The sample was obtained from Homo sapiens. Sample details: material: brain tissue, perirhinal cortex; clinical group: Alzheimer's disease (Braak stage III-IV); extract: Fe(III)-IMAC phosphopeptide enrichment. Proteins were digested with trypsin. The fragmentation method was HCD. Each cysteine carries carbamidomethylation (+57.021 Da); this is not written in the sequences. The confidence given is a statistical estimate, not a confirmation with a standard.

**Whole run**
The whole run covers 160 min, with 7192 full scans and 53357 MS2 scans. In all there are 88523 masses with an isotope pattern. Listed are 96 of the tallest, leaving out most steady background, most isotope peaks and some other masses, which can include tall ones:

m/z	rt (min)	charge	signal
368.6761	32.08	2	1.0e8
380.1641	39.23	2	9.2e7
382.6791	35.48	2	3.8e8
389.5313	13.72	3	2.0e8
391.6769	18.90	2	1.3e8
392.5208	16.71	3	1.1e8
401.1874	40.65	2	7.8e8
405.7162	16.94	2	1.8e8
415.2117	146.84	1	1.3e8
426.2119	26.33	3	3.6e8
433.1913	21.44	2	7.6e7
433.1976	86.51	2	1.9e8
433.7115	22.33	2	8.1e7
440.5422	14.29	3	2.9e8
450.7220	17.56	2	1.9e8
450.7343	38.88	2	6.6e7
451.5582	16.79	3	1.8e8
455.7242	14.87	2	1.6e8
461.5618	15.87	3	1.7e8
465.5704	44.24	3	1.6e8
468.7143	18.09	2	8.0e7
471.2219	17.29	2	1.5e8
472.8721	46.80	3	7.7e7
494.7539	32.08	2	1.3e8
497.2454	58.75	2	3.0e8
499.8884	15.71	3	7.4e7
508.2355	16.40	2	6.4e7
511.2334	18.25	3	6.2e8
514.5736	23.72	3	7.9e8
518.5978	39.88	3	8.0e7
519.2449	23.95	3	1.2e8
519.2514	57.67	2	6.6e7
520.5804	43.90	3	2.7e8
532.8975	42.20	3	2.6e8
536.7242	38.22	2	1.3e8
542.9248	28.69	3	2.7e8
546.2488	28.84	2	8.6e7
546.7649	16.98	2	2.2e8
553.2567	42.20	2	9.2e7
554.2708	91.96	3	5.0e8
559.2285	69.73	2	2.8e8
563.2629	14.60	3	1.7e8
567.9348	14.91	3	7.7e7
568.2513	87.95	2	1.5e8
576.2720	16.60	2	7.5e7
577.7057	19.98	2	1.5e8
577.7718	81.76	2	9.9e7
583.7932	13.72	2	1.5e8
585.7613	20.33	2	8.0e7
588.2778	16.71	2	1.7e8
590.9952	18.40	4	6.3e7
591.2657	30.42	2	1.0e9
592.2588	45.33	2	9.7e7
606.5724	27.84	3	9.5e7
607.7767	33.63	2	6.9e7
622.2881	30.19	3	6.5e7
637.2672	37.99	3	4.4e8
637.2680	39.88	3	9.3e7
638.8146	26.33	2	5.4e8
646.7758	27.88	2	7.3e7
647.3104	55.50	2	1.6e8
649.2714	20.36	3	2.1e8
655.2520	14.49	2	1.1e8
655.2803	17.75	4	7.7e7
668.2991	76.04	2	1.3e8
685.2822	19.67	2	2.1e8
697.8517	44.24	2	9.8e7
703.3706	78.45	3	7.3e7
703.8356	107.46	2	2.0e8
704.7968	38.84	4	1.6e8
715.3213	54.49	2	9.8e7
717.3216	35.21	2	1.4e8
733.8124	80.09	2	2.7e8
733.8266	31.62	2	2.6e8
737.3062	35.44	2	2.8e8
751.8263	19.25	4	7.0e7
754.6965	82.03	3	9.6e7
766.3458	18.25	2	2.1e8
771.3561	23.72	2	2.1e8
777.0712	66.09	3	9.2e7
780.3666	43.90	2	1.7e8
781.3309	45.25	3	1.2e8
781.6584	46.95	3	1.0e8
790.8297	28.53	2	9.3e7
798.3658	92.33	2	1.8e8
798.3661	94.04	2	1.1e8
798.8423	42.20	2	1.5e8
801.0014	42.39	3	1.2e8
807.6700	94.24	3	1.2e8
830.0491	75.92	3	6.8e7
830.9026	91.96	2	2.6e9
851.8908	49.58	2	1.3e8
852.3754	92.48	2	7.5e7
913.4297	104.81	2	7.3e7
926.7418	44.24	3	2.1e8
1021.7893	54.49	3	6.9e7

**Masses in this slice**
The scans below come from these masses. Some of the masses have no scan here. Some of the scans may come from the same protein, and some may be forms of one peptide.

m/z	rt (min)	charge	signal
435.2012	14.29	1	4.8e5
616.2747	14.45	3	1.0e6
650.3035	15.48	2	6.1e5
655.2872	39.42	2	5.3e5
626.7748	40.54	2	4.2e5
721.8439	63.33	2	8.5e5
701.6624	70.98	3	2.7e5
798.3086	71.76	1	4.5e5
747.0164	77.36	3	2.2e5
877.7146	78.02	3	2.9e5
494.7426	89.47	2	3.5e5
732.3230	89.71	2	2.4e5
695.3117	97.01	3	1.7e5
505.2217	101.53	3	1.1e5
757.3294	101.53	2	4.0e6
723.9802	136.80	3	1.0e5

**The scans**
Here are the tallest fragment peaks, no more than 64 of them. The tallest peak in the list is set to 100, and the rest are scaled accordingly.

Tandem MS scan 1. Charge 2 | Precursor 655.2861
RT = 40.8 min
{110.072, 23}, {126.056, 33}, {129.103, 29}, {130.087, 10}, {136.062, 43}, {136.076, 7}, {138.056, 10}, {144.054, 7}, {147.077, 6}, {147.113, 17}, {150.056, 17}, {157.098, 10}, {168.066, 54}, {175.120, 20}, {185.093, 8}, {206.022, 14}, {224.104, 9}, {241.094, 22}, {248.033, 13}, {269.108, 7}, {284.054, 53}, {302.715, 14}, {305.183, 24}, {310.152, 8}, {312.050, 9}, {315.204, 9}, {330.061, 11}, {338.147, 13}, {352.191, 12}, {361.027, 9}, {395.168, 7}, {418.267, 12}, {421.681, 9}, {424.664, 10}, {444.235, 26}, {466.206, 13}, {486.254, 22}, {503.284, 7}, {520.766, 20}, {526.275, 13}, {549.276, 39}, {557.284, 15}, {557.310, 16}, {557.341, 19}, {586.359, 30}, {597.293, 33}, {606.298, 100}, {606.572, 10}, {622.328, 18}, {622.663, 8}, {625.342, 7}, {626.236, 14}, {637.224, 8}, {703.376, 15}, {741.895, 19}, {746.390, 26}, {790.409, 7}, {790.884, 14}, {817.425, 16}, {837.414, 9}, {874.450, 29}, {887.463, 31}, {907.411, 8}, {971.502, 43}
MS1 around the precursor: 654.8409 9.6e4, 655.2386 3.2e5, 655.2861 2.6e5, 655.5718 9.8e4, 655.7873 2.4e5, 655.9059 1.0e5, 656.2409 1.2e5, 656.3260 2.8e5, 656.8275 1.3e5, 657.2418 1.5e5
Likeliest peptide: GGGS[Phospho]PGACPALGTK
Posterior probability: 99%
Source protein: Reticulon-3 (RTN3, O95197)
Fragment annotation:
| m/z | ion |
|---|---|
| 147.11 | y1 |
| 305.18 | y3 |
| 418.27 | y4 |
| 586.36 | y6 |
| 746.39 | y7 |
| 817.43 | y8 |
| 874.45 | y9 |
| 971.50 | y10 |
| 486.25 | y10++ |
| 129.10 | y1-H2O |
| 130.09 | y1-NH3 |
| 520.77 | y11-H3PO4++ |
| 549.28 | y12-H3PO4++ |
| 241.09 | b4-H3PO4 |
| 338.15 | b5-H3PO4 |
| 395.17 | b6-H3PO4 |
| 466.21 | b7-H3PO4 |
| 626.24 | b8-H3PO4 |
| 907.41 | b11-H3PO4 |
| 606.30 | precursor-H3PO4++ |

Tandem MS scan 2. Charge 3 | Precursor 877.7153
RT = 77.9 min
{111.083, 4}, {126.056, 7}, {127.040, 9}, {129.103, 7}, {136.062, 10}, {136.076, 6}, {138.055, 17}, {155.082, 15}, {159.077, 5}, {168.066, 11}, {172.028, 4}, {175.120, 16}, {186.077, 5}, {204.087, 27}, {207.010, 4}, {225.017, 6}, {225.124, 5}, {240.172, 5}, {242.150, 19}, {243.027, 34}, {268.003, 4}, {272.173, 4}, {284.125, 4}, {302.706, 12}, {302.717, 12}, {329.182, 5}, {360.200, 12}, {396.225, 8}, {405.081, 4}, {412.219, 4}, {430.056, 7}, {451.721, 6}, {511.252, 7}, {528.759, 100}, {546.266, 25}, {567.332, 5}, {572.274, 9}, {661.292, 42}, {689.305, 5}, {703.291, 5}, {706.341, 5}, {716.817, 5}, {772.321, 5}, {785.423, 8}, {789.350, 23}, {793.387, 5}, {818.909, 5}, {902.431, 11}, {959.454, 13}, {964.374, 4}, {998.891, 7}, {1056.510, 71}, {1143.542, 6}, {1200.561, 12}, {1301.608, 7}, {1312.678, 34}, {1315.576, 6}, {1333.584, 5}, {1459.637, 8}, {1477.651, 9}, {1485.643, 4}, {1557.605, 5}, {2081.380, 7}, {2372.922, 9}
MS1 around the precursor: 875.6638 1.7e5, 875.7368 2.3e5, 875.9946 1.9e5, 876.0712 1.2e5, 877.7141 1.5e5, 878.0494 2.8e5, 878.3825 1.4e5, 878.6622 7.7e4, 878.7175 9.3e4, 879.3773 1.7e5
Likeliest peptide: LQSTEFSPS[Phospho]GSETGSPGLQNGEGQR with an M+1 precursor
Posterior probability: 90%
Fragment annotation:
| m/z | ion |
|---|---|
| 175.12 | y1 |
| 360.20 | y3 |
| 546.27 | y5 |
| 242.15 | b2 |
| 329.18 | b3 |
| 706.34 | b6 |
| 225.12 | b2-NH3 |
| 412.22 | b4-H2O |
| 959.45 | b9-H3PO4 |
| 1333.58 | b13-H3PO4 |
| 1477.65 | b15-H3PO4 |
| 1557.61 | b15-H2O |
| 1315.58 | precursor++ |

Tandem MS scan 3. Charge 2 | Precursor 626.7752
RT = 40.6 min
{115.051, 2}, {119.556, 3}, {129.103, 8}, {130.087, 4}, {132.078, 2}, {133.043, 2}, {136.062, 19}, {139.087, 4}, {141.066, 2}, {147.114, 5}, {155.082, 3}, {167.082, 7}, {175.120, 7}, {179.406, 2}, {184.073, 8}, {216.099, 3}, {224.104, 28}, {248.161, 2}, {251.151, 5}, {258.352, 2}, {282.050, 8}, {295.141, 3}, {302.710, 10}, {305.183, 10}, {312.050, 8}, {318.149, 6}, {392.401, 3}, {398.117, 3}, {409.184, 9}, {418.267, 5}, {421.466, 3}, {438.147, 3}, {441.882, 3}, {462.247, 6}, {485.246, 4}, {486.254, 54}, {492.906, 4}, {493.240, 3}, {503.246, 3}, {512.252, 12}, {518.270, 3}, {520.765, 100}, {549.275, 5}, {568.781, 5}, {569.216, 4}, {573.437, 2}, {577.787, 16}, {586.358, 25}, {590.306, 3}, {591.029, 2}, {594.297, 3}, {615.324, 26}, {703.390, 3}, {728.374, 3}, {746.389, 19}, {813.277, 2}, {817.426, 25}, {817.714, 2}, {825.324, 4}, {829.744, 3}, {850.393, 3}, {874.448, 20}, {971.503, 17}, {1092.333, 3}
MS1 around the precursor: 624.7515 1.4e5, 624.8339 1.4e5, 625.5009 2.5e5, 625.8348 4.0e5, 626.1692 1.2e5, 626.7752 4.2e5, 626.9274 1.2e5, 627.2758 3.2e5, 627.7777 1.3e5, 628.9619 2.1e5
Compared with scan 1, this peptide measures about 57.02 Da lighter. Shared peaks include scan 1's y3, y4, y6, y7, y8, y9, y10 and y10++.
Likeliest peptide: GGS[Phospho]PGACPALGTK
Posterior probability: 99%
Source protein: Reticulon-3 (RTN3, O95197)
Fragment annotation:
| m/z | ion |
|---|---|
| 147.11 | y1 |
| 248.16 | y2 |
| 305.18 | y3 |
| 418.27 | y4 |
| 586.36 | y6 |
| 746.39 | y7 |
| 817.43 | y8 |
| 874.45 | y9 |
| 971.50 | y10 |
| 486.25 | y10++ |
| 115.05 | b2 |
| 282.05 | b3 |
| 129.10 | y1-H2O |
| 130.09 | y1-NH3 |
| 728.37 | y7-H2O |
| 520.77 | y11-H3PO4++ |
| 549.28 | y12-H3PO4++ |
| 184.07 | b3-H3PO4 |
| 409.18 | b6-H3PO4 |
| 569.22 | b7-H3PO4 |
| 850.39 | b10-H3PO4 |
| 577.79 | precursor-H3PO4++ |
| 155.08 | internal PG |
| 133.04 | imm. C(cam) |

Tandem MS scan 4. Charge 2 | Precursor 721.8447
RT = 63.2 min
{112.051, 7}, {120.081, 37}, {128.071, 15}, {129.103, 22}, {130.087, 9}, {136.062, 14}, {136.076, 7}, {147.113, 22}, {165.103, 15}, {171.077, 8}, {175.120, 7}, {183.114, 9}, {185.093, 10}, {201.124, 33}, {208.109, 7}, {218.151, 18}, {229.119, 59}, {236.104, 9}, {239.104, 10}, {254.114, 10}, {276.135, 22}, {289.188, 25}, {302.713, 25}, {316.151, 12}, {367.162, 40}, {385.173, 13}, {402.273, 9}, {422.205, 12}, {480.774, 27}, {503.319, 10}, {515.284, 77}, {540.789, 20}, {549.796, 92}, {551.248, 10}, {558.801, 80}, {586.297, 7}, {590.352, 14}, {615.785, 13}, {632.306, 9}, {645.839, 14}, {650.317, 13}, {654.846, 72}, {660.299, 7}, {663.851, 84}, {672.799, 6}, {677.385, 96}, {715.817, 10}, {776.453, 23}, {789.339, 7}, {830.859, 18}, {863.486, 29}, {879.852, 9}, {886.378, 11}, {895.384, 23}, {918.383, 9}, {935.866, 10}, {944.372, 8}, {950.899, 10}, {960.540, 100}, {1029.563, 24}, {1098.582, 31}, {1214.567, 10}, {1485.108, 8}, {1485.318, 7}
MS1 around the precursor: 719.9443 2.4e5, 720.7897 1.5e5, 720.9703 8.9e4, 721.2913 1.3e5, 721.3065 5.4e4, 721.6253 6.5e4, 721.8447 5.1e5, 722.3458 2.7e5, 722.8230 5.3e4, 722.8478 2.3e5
Likeliest peptide: LDSS[Phospho]PSVSSTLAAK
Posterior probability: 99%
Source protein: Treacle protein (TCOF1, Q13428)
Fragment annotation:
| m/z | ion |
|---|---|
| 147.11 | y1 |
| 218.15 | y2 |
| 289.19 | y3 |
| 402.27 | y4 |
| 503.32 | y5 |
| 590.35 | y6 |
| 677.39 | y7 |
| 776.45 | y8 |
| 863.49 | y9 |
| 960.54 | y10 |
| 480.77 | y10++ |
| 1214.57 | y12 |
| 229.12 | b2 |
| 316.15 | b3 |
| 129.10 | y1-H2O |
| 130.09 | y1-NH3 |
| 1029.56 | y11-H3PO4 |
| 515.28 | y11-H3PO4++ |
| 558.80 | y12-H3PO4++ |
| 385.17 | b4-H3PO4 |
| 201.12 | a2 |
| 185.09 | internal PS |

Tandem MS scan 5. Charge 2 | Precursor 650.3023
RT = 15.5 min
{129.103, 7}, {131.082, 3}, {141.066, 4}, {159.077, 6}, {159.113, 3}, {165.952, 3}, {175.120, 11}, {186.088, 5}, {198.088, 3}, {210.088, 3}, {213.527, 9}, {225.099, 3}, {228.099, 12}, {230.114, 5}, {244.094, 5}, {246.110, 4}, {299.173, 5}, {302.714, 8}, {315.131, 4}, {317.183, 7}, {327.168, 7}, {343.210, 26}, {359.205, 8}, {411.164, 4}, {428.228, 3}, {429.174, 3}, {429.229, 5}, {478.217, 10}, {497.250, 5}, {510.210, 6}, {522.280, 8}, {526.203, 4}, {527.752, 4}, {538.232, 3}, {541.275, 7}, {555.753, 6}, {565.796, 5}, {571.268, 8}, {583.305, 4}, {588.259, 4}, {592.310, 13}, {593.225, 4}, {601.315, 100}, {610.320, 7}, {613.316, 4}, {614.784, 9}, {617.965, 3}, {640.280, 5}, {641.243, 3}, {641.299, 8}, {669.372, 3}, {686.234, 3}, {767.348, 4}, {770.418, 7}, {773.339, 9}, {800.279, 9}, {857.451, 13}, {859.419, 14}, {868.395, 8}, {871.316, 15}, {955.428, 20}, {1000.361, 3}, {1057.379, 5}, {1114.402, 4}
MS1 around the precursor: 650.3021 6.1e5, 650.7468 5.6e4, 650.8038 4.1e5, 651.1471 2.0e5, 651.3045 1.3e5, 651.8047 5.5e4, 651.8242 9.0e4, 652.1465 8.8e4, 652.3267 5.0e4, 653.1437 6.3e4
Likeliest peptide: ASSVSTKES[Phospho]PAR
Posterior probability: 99%
Source protein: Treacle protein (TCOF1, Q13428)
Fragment annotation:
| m/z | ion |
|---|---|
| 175.12 | y1 |
| 343.21 | y3 |
| 510.21 | y4 |
| 767.35 | y6 |
| 868.40 | y7 |
| 955.43 | y8 |
| 478.22 | y8++ |
| 527.75 | y9++ |
| 571.27 | y10++ |
| 614.78 | y11++ |
| 159.08 | b2 |
| 246.11 | b3 |
| 541.28 | y5-H3PO4 |
| 669.37 | y6-H3PO4 |
| 770.42 | y7-H3PO4 |
| 857.45 | y8-H3PO4 |
| 429.23 | y8-H3PO4++ |
| 522.28 | y10-H3PO4++ |
| 565.80 | y11-H3PO4++ |
| 141.07 | b2-H2O |
| 228.10 | b3-H2O |
| 327.17 | b4-H2O |
| 859.42 | b9-H3PO4 |
| 131.08 | a2 |
| 601.32 | precursor-H3PO4++ |
| 641.30 | precursor-H2O++ |
| 299.17 | internal STK-H2O |
| 317.18 | internal STK |

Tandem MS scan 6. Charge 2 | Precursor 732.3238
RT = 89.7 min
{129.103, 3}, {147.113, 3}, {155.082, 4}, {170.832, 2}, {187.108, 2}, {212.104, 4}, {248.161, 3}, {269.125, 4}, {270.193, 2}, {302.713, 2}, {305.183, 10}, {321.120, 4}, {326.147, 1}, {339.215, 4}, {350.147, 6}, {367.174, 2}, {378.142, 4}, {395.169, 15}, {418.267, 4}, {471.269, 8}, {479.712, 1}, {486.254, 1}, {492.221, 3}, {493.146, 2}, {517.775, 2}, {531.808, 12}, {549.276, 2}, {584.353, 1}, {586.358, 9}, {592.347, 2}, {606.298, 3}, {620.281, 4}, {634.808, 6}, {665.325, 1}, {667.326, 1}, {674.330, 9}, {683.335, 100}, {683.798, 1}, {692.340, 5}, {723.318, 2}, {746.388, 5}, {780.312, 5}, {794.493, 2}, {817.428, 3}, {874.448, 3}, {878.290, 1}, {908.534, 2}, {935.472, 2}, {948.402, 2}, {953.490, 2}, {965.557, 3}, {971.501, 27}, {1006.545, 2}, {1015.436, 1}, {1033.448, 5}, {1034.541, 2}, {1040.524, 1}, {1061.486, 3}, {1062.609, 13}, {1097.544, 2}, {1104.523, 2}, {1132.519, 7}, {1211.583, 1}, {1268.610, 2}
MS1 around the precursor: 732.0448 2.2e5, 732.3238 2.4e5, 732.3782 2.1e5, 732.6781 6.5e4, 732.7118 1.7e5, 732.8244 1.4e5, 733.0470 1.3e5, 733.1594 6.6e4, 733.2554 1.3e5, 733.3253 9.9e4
Compared with scan 1, the neutral mass is about 154.08 Da heavier. Recurring here: that scan's y3, y4, y6, y7, y8, y9, y10 and y10++.
Likeliest peptide: PGGGGS[Phospho]PGACPALGTK
Posterior probability: 99%
Source protein: Reticulon-3 (RTN3, O95197)
Fragment annotation:
| m/z | ion |
|---|---|
| 147.11 | y1 |
| 248.16 | y2 |
| 305.18 | y3 |
| 418.27 | y4 |
| 586.36 | y6 |
| 746.39 | y7 |
| 817.43 | y8 |
| 874.45 | y9 |
| 971.50 | y10 |
| 486.25 | y10++ |
| 683.80 | y15++ |
| 155.08 | b2 |
| 212.10 | b3 |
| 269.13 | b4 |
| 326.15 | b5 |
| 493.15 | b6 |
| 878.29 | b10 |
| 129.10 | y1-H2O |
| 953.49 | y10-H2O |
| 1040.52 | y11-H3PO4 |
| 1097.54 | y12-H3PO4 |
| 549.28 | y12-H3PO4++ |
| 1211.58 | y14-H3PO4 |
| 606.30 | y14-H3PO4++ |
| 1268.61 | y15-H3PO4 |
| 634.81 | y15-H3PO4++ |
| 395.17 | b6-H3PO4 |
| 492.22 | b7-H3PO4 |
| 620.28 | b9-H3PO4 |
| 780.31 | b10-H3PO4 |
| 948.40 | b12-H3PO4 |
| 1061.49 | b13-H3PO4 |
| 683.34 | precursor-H3PO4++ |
| 723.32 | precursor-H2O++ |

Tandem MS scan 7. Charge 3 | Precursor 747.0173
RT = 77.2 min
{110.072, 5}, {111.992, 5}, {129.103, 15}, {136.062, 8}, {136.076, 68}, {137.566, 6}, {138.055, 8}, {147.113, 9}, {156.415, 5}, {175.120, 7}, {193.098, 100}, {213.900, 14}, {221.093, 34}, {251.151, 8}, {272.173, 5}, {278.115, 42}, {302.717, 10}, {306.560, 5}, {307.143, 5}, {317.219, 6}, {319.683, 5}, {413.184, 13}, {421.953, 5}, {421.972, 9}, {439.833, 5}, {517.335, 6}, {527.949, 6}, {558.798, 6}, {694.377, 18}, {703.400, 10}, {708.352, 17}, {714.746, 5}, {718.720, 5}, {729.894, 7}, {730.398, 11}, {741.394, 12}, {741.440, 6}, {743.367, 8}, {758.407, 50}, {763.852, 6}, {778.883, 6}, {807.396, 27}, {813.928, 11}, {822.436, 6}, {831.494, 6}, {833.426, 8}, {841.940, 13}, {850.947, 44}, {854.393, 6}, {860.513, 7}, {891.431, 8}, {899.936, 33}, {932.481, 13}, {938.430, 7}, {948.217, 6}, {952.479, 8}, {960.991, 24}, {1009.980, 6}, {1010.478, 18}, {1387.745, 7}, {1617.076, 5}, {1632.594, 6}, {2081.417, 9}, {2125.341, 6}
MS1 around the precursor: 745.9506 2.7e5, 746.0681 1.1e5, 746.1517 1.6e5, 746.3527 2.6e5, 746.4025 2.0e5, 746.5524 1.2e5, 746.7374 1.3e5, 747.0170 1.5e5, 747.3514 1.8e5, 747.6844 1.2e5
Likeliest peptide: GYGYGQGAGTLS[Phospho]TDKGESLGIK
Posterior probability: 70%
Other possibilities: GYGYGQGAGTLST[Phospho]DKGESLGIK (25%)
The doubt is over which residue is modified.
Source protein: Cysteine and glycine-rich protein 1 (CSRP1, P21291)
Fragment annotation under the best match:
| m/z | ion |
|---|---|
| 147.11 | y1 |
| 317.22 | y3 |
| 517.34 | y5 |
| 703.40 | y7 |
| 831.49 | y8 |
| 743.37 | y14++ |
| 778.88 | y15++ |
| 807.40 | y16++ |
| 899.94 | y18++ |
| 1009.98 | y20++ |
| 221.09 | b2 |
| 278.12 | b3 |
| 129.10 | y1-H2O |
| 558.80 | y11-H3PO4++ |
| 1387.75 | y14-H3PO4 |
| 694.38 | y14-H3PO4++ |
| 729.89 | y15-H3PO4++ |
| 758.41 | y16-H3PO4++ |
| 822.44 | y17-H3PO4++ |
| 850.95 | y18-H3PO4++ |
| 932.48 | y19-H3PO4++ |
| 960.99 | y20-H3PO4++ |
| 193.10 | a2 |
| 136.08 | imm. Y |
| 730.40 | y15-H3PO4++ isotope |

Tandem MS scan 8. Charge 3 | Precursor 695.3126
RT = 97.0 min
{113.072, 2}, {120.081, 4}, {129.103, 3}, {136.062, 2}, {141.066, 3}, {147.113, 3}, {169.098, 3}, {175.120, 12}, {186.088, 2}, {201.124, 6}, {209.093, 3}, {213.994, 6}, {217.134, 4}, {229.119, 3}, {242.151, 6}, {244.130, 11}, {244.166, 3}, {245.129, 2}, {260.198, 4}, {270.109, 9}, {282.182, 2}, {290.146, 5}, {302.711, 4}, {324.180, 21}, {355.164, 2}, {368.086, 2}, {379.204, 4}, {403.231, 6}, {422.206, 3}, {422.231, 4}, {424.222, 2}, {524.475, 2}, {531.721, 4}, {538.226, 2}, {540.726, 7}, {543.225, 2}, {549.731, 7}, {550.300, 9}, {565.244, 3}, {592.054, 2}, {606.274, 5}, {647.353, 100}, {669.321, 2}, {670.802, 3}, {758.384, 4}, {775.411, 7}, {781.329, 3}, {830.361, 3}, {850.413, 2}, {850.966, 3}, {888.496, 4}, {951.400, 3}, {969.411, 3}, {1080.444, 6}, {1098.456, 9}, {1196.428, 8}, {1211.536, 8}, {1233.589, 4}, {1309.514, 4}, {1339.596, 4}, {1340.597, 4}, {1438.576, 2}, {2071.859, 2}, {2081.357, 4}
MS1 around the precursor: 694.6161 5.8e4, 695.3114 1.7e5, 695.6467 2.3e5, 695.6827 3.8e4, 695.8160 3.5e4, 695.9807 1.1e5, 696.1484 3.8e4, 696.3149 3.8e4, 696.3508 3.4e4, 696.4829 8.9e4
Likeliest peptide: S[Phospho]AECLHTTSELQPFLDR
Posterior probability: 98%
Source protein: Isoform 3 of Regulating synaptic membrane exocytosis protein 1 (RIMS1, Q86UR5-3) (or a close relative)
Fragment annotation:
| m/z | ion |
|---|---|
| 175.12 | y1 |
| 290.15 | y2 |
| 403.23 | y3 |
| 550.30 | y4 |
| 647.35 | y5 |
| 324.18 | y5++ |
| 775.41 | y6 |
| 888.50 | y7 |
| 368.09 | b3 |
| 1196.43 | b10 |
| 1309.51 | b11 |
| 758.38 | y6-NH3 |
| 379.20 | y6-H2O++ |
| 850.41 | y14-NH3++ |
| 141.07 | b2-H3PO4 |
| 270.11 | b3-H3PO4 |
| 543.23 | b5-H3PO4 |
| 781.33 | b7-H3PO4 |
| 969.41 | b9-H3PO4 |
| 1098.46 | b10-H3PO4 |
| 549.73 | b10-H3PO4++ |
| 1211.54 | b11-H3PO4 |
| 606.27 | b11-H3PO4++ |
| 1339.60 | b12-H3PO4 |
| 201.12 | internal LD-CO |
| 217.13 | internal PF-CO |
| 229.12 | internal LD |
| 242.15 | internal LQ |
| 245.13 | internal PF |
| 120.08 | imm. F |
| 1340.60 | b12-H3PO4 isotope |

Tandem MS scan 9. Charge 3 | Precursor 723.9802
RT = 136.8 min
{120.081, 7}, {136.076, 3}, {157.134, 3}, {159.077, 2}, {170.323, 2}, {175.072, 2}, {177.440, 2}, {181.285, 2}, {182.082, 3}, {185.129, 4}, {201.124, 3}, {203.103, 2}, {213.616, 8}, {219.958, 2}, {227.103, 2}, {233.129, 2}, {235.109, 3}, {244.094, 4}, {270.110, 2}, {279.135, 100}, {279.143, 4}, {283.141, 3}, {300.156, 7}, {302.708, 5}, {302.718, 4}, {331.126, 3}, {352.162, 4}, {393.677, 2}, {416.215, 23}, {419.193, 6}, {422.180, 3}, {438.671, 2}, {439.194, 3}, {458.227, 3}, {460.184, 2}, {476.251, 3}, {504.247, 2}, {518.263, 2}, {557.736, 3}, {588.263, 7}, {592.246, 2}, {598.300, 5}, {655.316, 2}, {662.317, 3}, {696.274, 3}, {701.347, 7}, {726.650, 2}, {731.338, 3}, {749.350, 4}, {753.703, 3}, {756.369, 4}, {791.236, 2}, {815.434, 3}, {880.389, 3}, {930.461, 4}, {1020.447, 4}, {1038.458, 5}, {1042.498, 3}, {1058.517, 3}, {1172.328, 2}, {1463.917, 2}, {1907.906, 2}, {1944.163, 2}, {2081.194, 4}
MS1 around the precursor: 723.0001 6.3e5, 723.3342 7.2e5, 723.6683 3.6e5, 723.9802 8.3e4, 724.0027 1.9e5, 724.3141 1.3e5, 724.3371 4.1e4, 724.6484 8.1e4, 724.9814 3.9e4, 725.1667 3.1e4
Likeliest peptide: LADFGSASMASPANSFVGT[Phospho]PY
Posterior probability: 80%
Other possibilities: LADFGSASMASPANS[Phospho]FVGTPY (15%)
The doubt is over which residue is modified.
Source protein: Serine/threonine-protein kinase TAO1 (TAOK1, Q7L7X3) (or a close relative)
Fragment annotation under the best match:
| m/z | ion |
|---|---|
| 182.08 | y1 |
| 279.14 | y2 |
| 185.13 | b2 |
| 300.16 | b3 |
| 504.25 | b5 |
| 662.32 | b7 |
| 749.35 | b8 |
| 880.39 | b9 |
| 1038.46 | b11 |
| 419.19 | y4-H3PO4 |
| 518.26 | y5-H3PO4 |
| 731.34 | b8-H2O |
| 1020.45 | b11-H2O |
| 157.13 | a2 |
| 476.25 | a5 |
| 159.08 | internal SA |
| 235.11 | internal SF |
| 283.14 | internal PAN |
| 120.08 | imm. F |
| 136.08 | imm. Y |

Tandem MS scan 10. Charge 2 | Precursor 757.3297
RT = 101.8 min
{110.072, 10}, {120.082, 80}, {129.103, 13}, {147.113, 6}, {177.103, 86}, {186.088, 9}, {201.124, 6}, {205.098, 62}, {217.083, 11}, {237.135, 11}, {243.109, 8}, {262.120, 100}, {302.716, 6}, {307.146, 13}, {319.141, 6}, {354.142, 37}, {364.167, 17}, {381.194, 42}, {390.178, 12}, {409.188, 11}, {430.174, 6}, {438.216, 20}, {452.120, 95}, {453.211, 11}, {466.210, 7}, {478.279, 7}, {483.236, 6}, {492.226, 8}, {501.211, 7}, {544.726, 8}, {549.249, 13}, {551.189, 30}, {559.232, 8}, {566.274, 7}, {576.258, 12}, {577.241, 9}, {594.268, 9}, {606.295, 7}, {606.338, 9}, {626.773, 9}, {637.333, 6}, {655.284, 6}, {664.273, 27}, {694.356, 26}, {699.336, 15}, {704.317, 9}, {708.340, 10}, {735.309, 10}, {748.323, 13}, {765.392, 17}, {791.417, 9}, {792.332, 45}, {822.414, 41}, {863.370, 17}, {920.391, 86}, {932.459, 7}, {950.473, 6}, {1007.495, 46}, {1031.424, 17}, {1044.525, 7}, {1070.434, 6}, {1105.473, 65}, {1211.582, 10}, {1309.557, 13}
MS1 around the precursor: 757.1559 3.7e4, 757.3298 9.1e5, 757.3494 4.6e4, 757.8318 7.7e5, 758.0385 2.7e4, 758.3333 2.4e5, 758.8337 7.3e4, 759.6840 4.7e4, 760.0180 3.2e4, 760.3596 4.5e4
Likeliest peptide: GFGFGQGAGALVHS[Phospho]E
Posterior probability: 99%
Source protein: Cysteine and glycine-rich protein 1 (CSRP1, P21291)
Fragment annotation:
| m/z | ion |
|---|---|
| 452.12 | y3 |
| 551.19 | y4 |
| 664.27 | y5 |
| 735.31 | y6 |
| 792.33 | y7 |
| 863.37 | y8 |
| 920.39 | y9 |
| 1105.47 | y11 |
| 626.77 | y12++ |
| 1309.56 | y13 |
| 655.28 | y13++ |
| 205.10 | b2 |
| 262.12 | b3 |
| 409.19 | b4 |
| 466.21 | b5 |
| 594.27 | b6 |
| 217.08 | y2-H3PO4 |
| 354.14 | y3-H3PO4 |
| 453.21 | y4-H3PO4 |
| 637.33 | y6-H3PO4 |
| 694.36 | y7-H3PO4 |
| 765.39 | y8-H3PO4 |
| 822.41 | y9-H3PO4 |
| 950.47 | y10-H3PO4 |
| 1031.42 | y10-NH3 |
| 1007.50 | y11-H3PO4 |
| 544.73 | y11-NH3++ |
| 1211.58 | y13-H3PO4 |
| 606.30 | y13-H3PO4++ |
| 576.26 | b6-H2O |
| 577.24 | b6-NH3 |
| 704.32 | b8-H2O |
| 1044.53 | b12-H2O |
| 177.10 | a2 |
| 381.19 | a4 |
| 438.22 | a5 |
| 566.27 | a6 |
| 708.34 | precursor-H3PO4++ |
| 748.32 | precursor-H2O++ |
| 186.09 | internal GQ |
| 237.14 | internal VH |
| 243.11 | internal GQG |
| 390.18 | internal GFGQ |
| 110.07 | imm. H |
| 120.08 | imm. F |

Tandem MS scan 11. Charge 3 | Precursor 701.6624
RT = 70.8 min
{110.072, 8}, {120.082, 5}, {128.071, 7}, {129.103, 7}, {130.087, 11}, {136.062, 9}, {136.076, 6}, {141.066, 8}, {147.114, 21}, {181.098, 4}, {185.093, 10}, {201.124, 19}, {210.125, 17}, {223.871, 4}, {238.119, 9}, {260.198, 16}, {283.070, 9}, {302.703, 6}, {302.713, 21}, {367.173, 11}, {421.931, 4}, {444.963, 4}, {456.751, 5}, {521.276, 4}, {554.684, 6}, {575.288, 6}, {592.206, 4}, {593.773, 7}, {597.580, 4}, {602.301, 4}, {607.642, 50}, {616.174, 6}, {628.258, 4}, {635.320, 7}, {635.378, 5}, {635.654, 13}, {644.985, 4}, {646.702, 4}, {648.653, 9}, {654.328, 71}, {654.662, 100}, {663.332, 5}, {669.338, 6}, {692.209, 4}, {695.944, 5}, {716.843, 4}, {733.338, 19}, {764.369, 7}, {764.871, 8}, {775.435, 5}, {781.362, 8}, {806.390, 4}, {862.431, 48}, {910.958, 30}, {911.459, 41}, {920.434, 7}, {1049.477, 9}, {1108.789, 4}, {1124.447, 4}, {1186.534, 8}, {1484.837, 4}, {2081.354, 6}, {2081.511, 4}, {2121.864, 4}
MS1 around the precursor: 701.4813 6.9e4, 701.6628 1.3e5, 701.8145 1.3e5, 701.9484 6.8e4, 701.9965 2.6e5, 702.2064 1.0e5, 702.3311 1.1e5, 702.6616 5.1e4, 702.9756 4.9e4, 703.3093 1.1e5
Likeliest peptide: TT[Phospho]PPVEVLHENESGGSEIK
Posterior probability: 70%
Other possibilities: T[Phospho]TPPVEVLHENESGGSEIK (25%)
The doubt is over which residue is modified.
Source protein: Reticulon-3 (RTN3, O95197)
Fragment annotation under the best match:
| m/z | ion |
|---|---|
| 147.11 | y1 |
| 260.20 | y2 |
| 806.39 | y8 |
| 920.43 | y9 |
| 1049.48 | y10 |
| 1186.53 | y11 |
| 593.77 | y11++ |
| 764.37 | y14++ |
| 862.43 | y16++ |
| 575.29 | y16+++ |
| 910.96 | y17++ |
| 607.64 | y17+++ |
| 283.07 | b2 |
| 129.10 | y1-H2O |
| 130.09 | y1-NH3 |
| 185.09 | b2-H3PO4 |
| 635.38 | internal PPVEVL |
| 110.07 | imm. H |
| 764.87 | y14++ isotope |
| 911.46 | y17++ isotope |

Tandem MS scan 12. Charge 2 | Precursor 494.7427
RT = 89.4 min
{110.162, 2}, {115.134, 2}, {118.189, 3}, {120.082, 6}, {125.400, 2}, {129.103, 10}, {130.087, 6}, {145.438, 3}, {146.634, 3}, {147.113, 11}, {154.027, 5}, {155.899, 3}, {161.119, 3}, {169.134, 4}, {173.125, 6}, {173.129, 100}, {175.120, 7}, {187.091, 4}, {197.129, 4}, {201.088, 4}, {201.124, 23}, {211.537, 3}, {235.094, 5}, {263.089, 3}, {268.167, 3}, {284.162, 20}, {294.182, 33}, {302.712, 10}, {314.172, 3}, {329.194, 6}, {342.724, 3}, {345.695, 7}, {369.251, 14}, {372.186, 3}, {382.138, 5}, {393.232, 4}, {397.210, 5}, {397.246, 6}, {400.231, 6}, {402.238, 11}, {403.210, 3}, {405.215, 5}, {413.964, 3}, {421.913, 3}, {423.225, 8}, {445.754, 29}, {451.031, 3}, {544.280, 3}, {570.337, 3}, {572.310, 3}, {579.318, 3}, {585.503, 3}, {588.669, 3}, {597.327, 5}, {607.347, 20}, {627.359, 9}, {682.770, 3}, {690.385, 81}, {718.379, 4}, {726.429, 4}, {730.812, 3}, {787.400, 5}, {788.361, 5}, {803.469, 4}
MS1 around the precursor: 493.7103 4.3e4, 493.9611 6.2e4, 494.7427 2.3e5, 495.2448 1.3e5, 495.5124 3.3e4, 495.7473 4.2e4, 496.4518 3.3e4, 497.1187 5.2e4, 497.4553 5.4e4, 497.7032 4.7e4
Likeliest peptide: SLT[Phospho]IAEFK
Posterior probability: 99%
Source protein: Tubulin-folding cofactor B (TBCB, Q99426)
Fragment annotation:
| m/z | ion |
|---|---|
| 147.11 | y1 |
| 294.18 | y2 |
| 423.23 | y3 |
| 607.35 | y5 |
| 788.36 | y6 |
| 201.12 | b2 |
| 382.14 | b3 |
| 129.10 | y1-H2O |
| 130.09 | y1-NH3 |
| 405.22 | y3-H2O |
| 690.39 | y6-H3PO4 |
| 345.70 | y6-H3PO4++ |
| 803.47 | y7-H3PO4 |
| 402.24 | y7-H3PO4++ |
| 284.16 | b3-H3PO4 |
| 397.25 | b4-H3PO4 |
| 597.33 | b6-H3PO4 |
| 173.13 | a2 |
| 445.75 | precursor-H3PO4++ |
| 201.09 | internal AE |
| 314.17 | internal IAE |
| 120.08 | imm. F |

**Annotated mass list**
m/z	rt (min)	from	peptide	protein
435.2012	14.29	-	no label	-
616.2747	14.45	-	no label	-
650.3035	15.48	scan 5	ASSVSTKES[Phospho]PAR	TCOF1
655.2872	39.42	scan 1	GGGS[Phospho]PGACPALGTK	RTN3
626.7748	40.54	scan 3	GGS[Phospho]PGACPALGTK	RTN3
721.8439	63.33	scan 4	LDSS[Phospho]PSVSSTLAAK	TCOF1
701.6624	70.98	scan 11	TT[Phospho]PPVEVLHENESGGSEIK (site uncertain)	RTN3
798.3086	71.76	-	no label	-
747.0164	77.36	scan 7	GYGYGQGAGTLS[Phospho]TDKGESLGIK (site uncertain)	CSRP1
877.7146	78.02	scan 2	LQSTEFSPS[Phospho]GSETGSPGLQNGEGQR with an M+1 precursor	-
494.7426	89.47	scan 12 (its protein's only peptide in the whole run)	SLT[Phospho]IAEFK	TBCB (rests on one peptide)
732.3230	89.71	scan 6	PGGGGS[Phospho]PGACPALGTK	RTN3
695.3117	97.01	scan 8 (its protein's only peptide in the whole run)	S[Phospho]AECLHTTSELQPFLDR	RIMS1 (or a close relative) (rests on one peptide)
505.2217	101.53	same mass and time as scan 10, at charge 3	GFGFGQGAGALVHS[Phospho]E	CSRP1
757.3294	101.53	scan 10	GFGFGQGAGALVHS[Phospho]E	CSRP1
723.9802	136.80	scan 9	LADFGSASMASPANSFVGT[Phospho]PY (site uncertain)	TAOK1 (or a close relative)

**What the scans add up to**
- Scans 1, 3, 6 and 11: 4 peptides of Reticulon-3 (RTN3, O95197). These scans cover residues 25-40 and 686-704 of its 1032 residues.
- Scans 4 and 5: 2 peptides of Treacle protein (TCOF1, Q13428). These scans cover residues 225-236 and 1225-1238 of its 1488 residues.
- Scans 7 and 10: 2 peptides of Cysteine and glycine-rich protein 1 (CSRP1, P21291). These scans cover residues 70-91 and 179-193 of its 193 residues.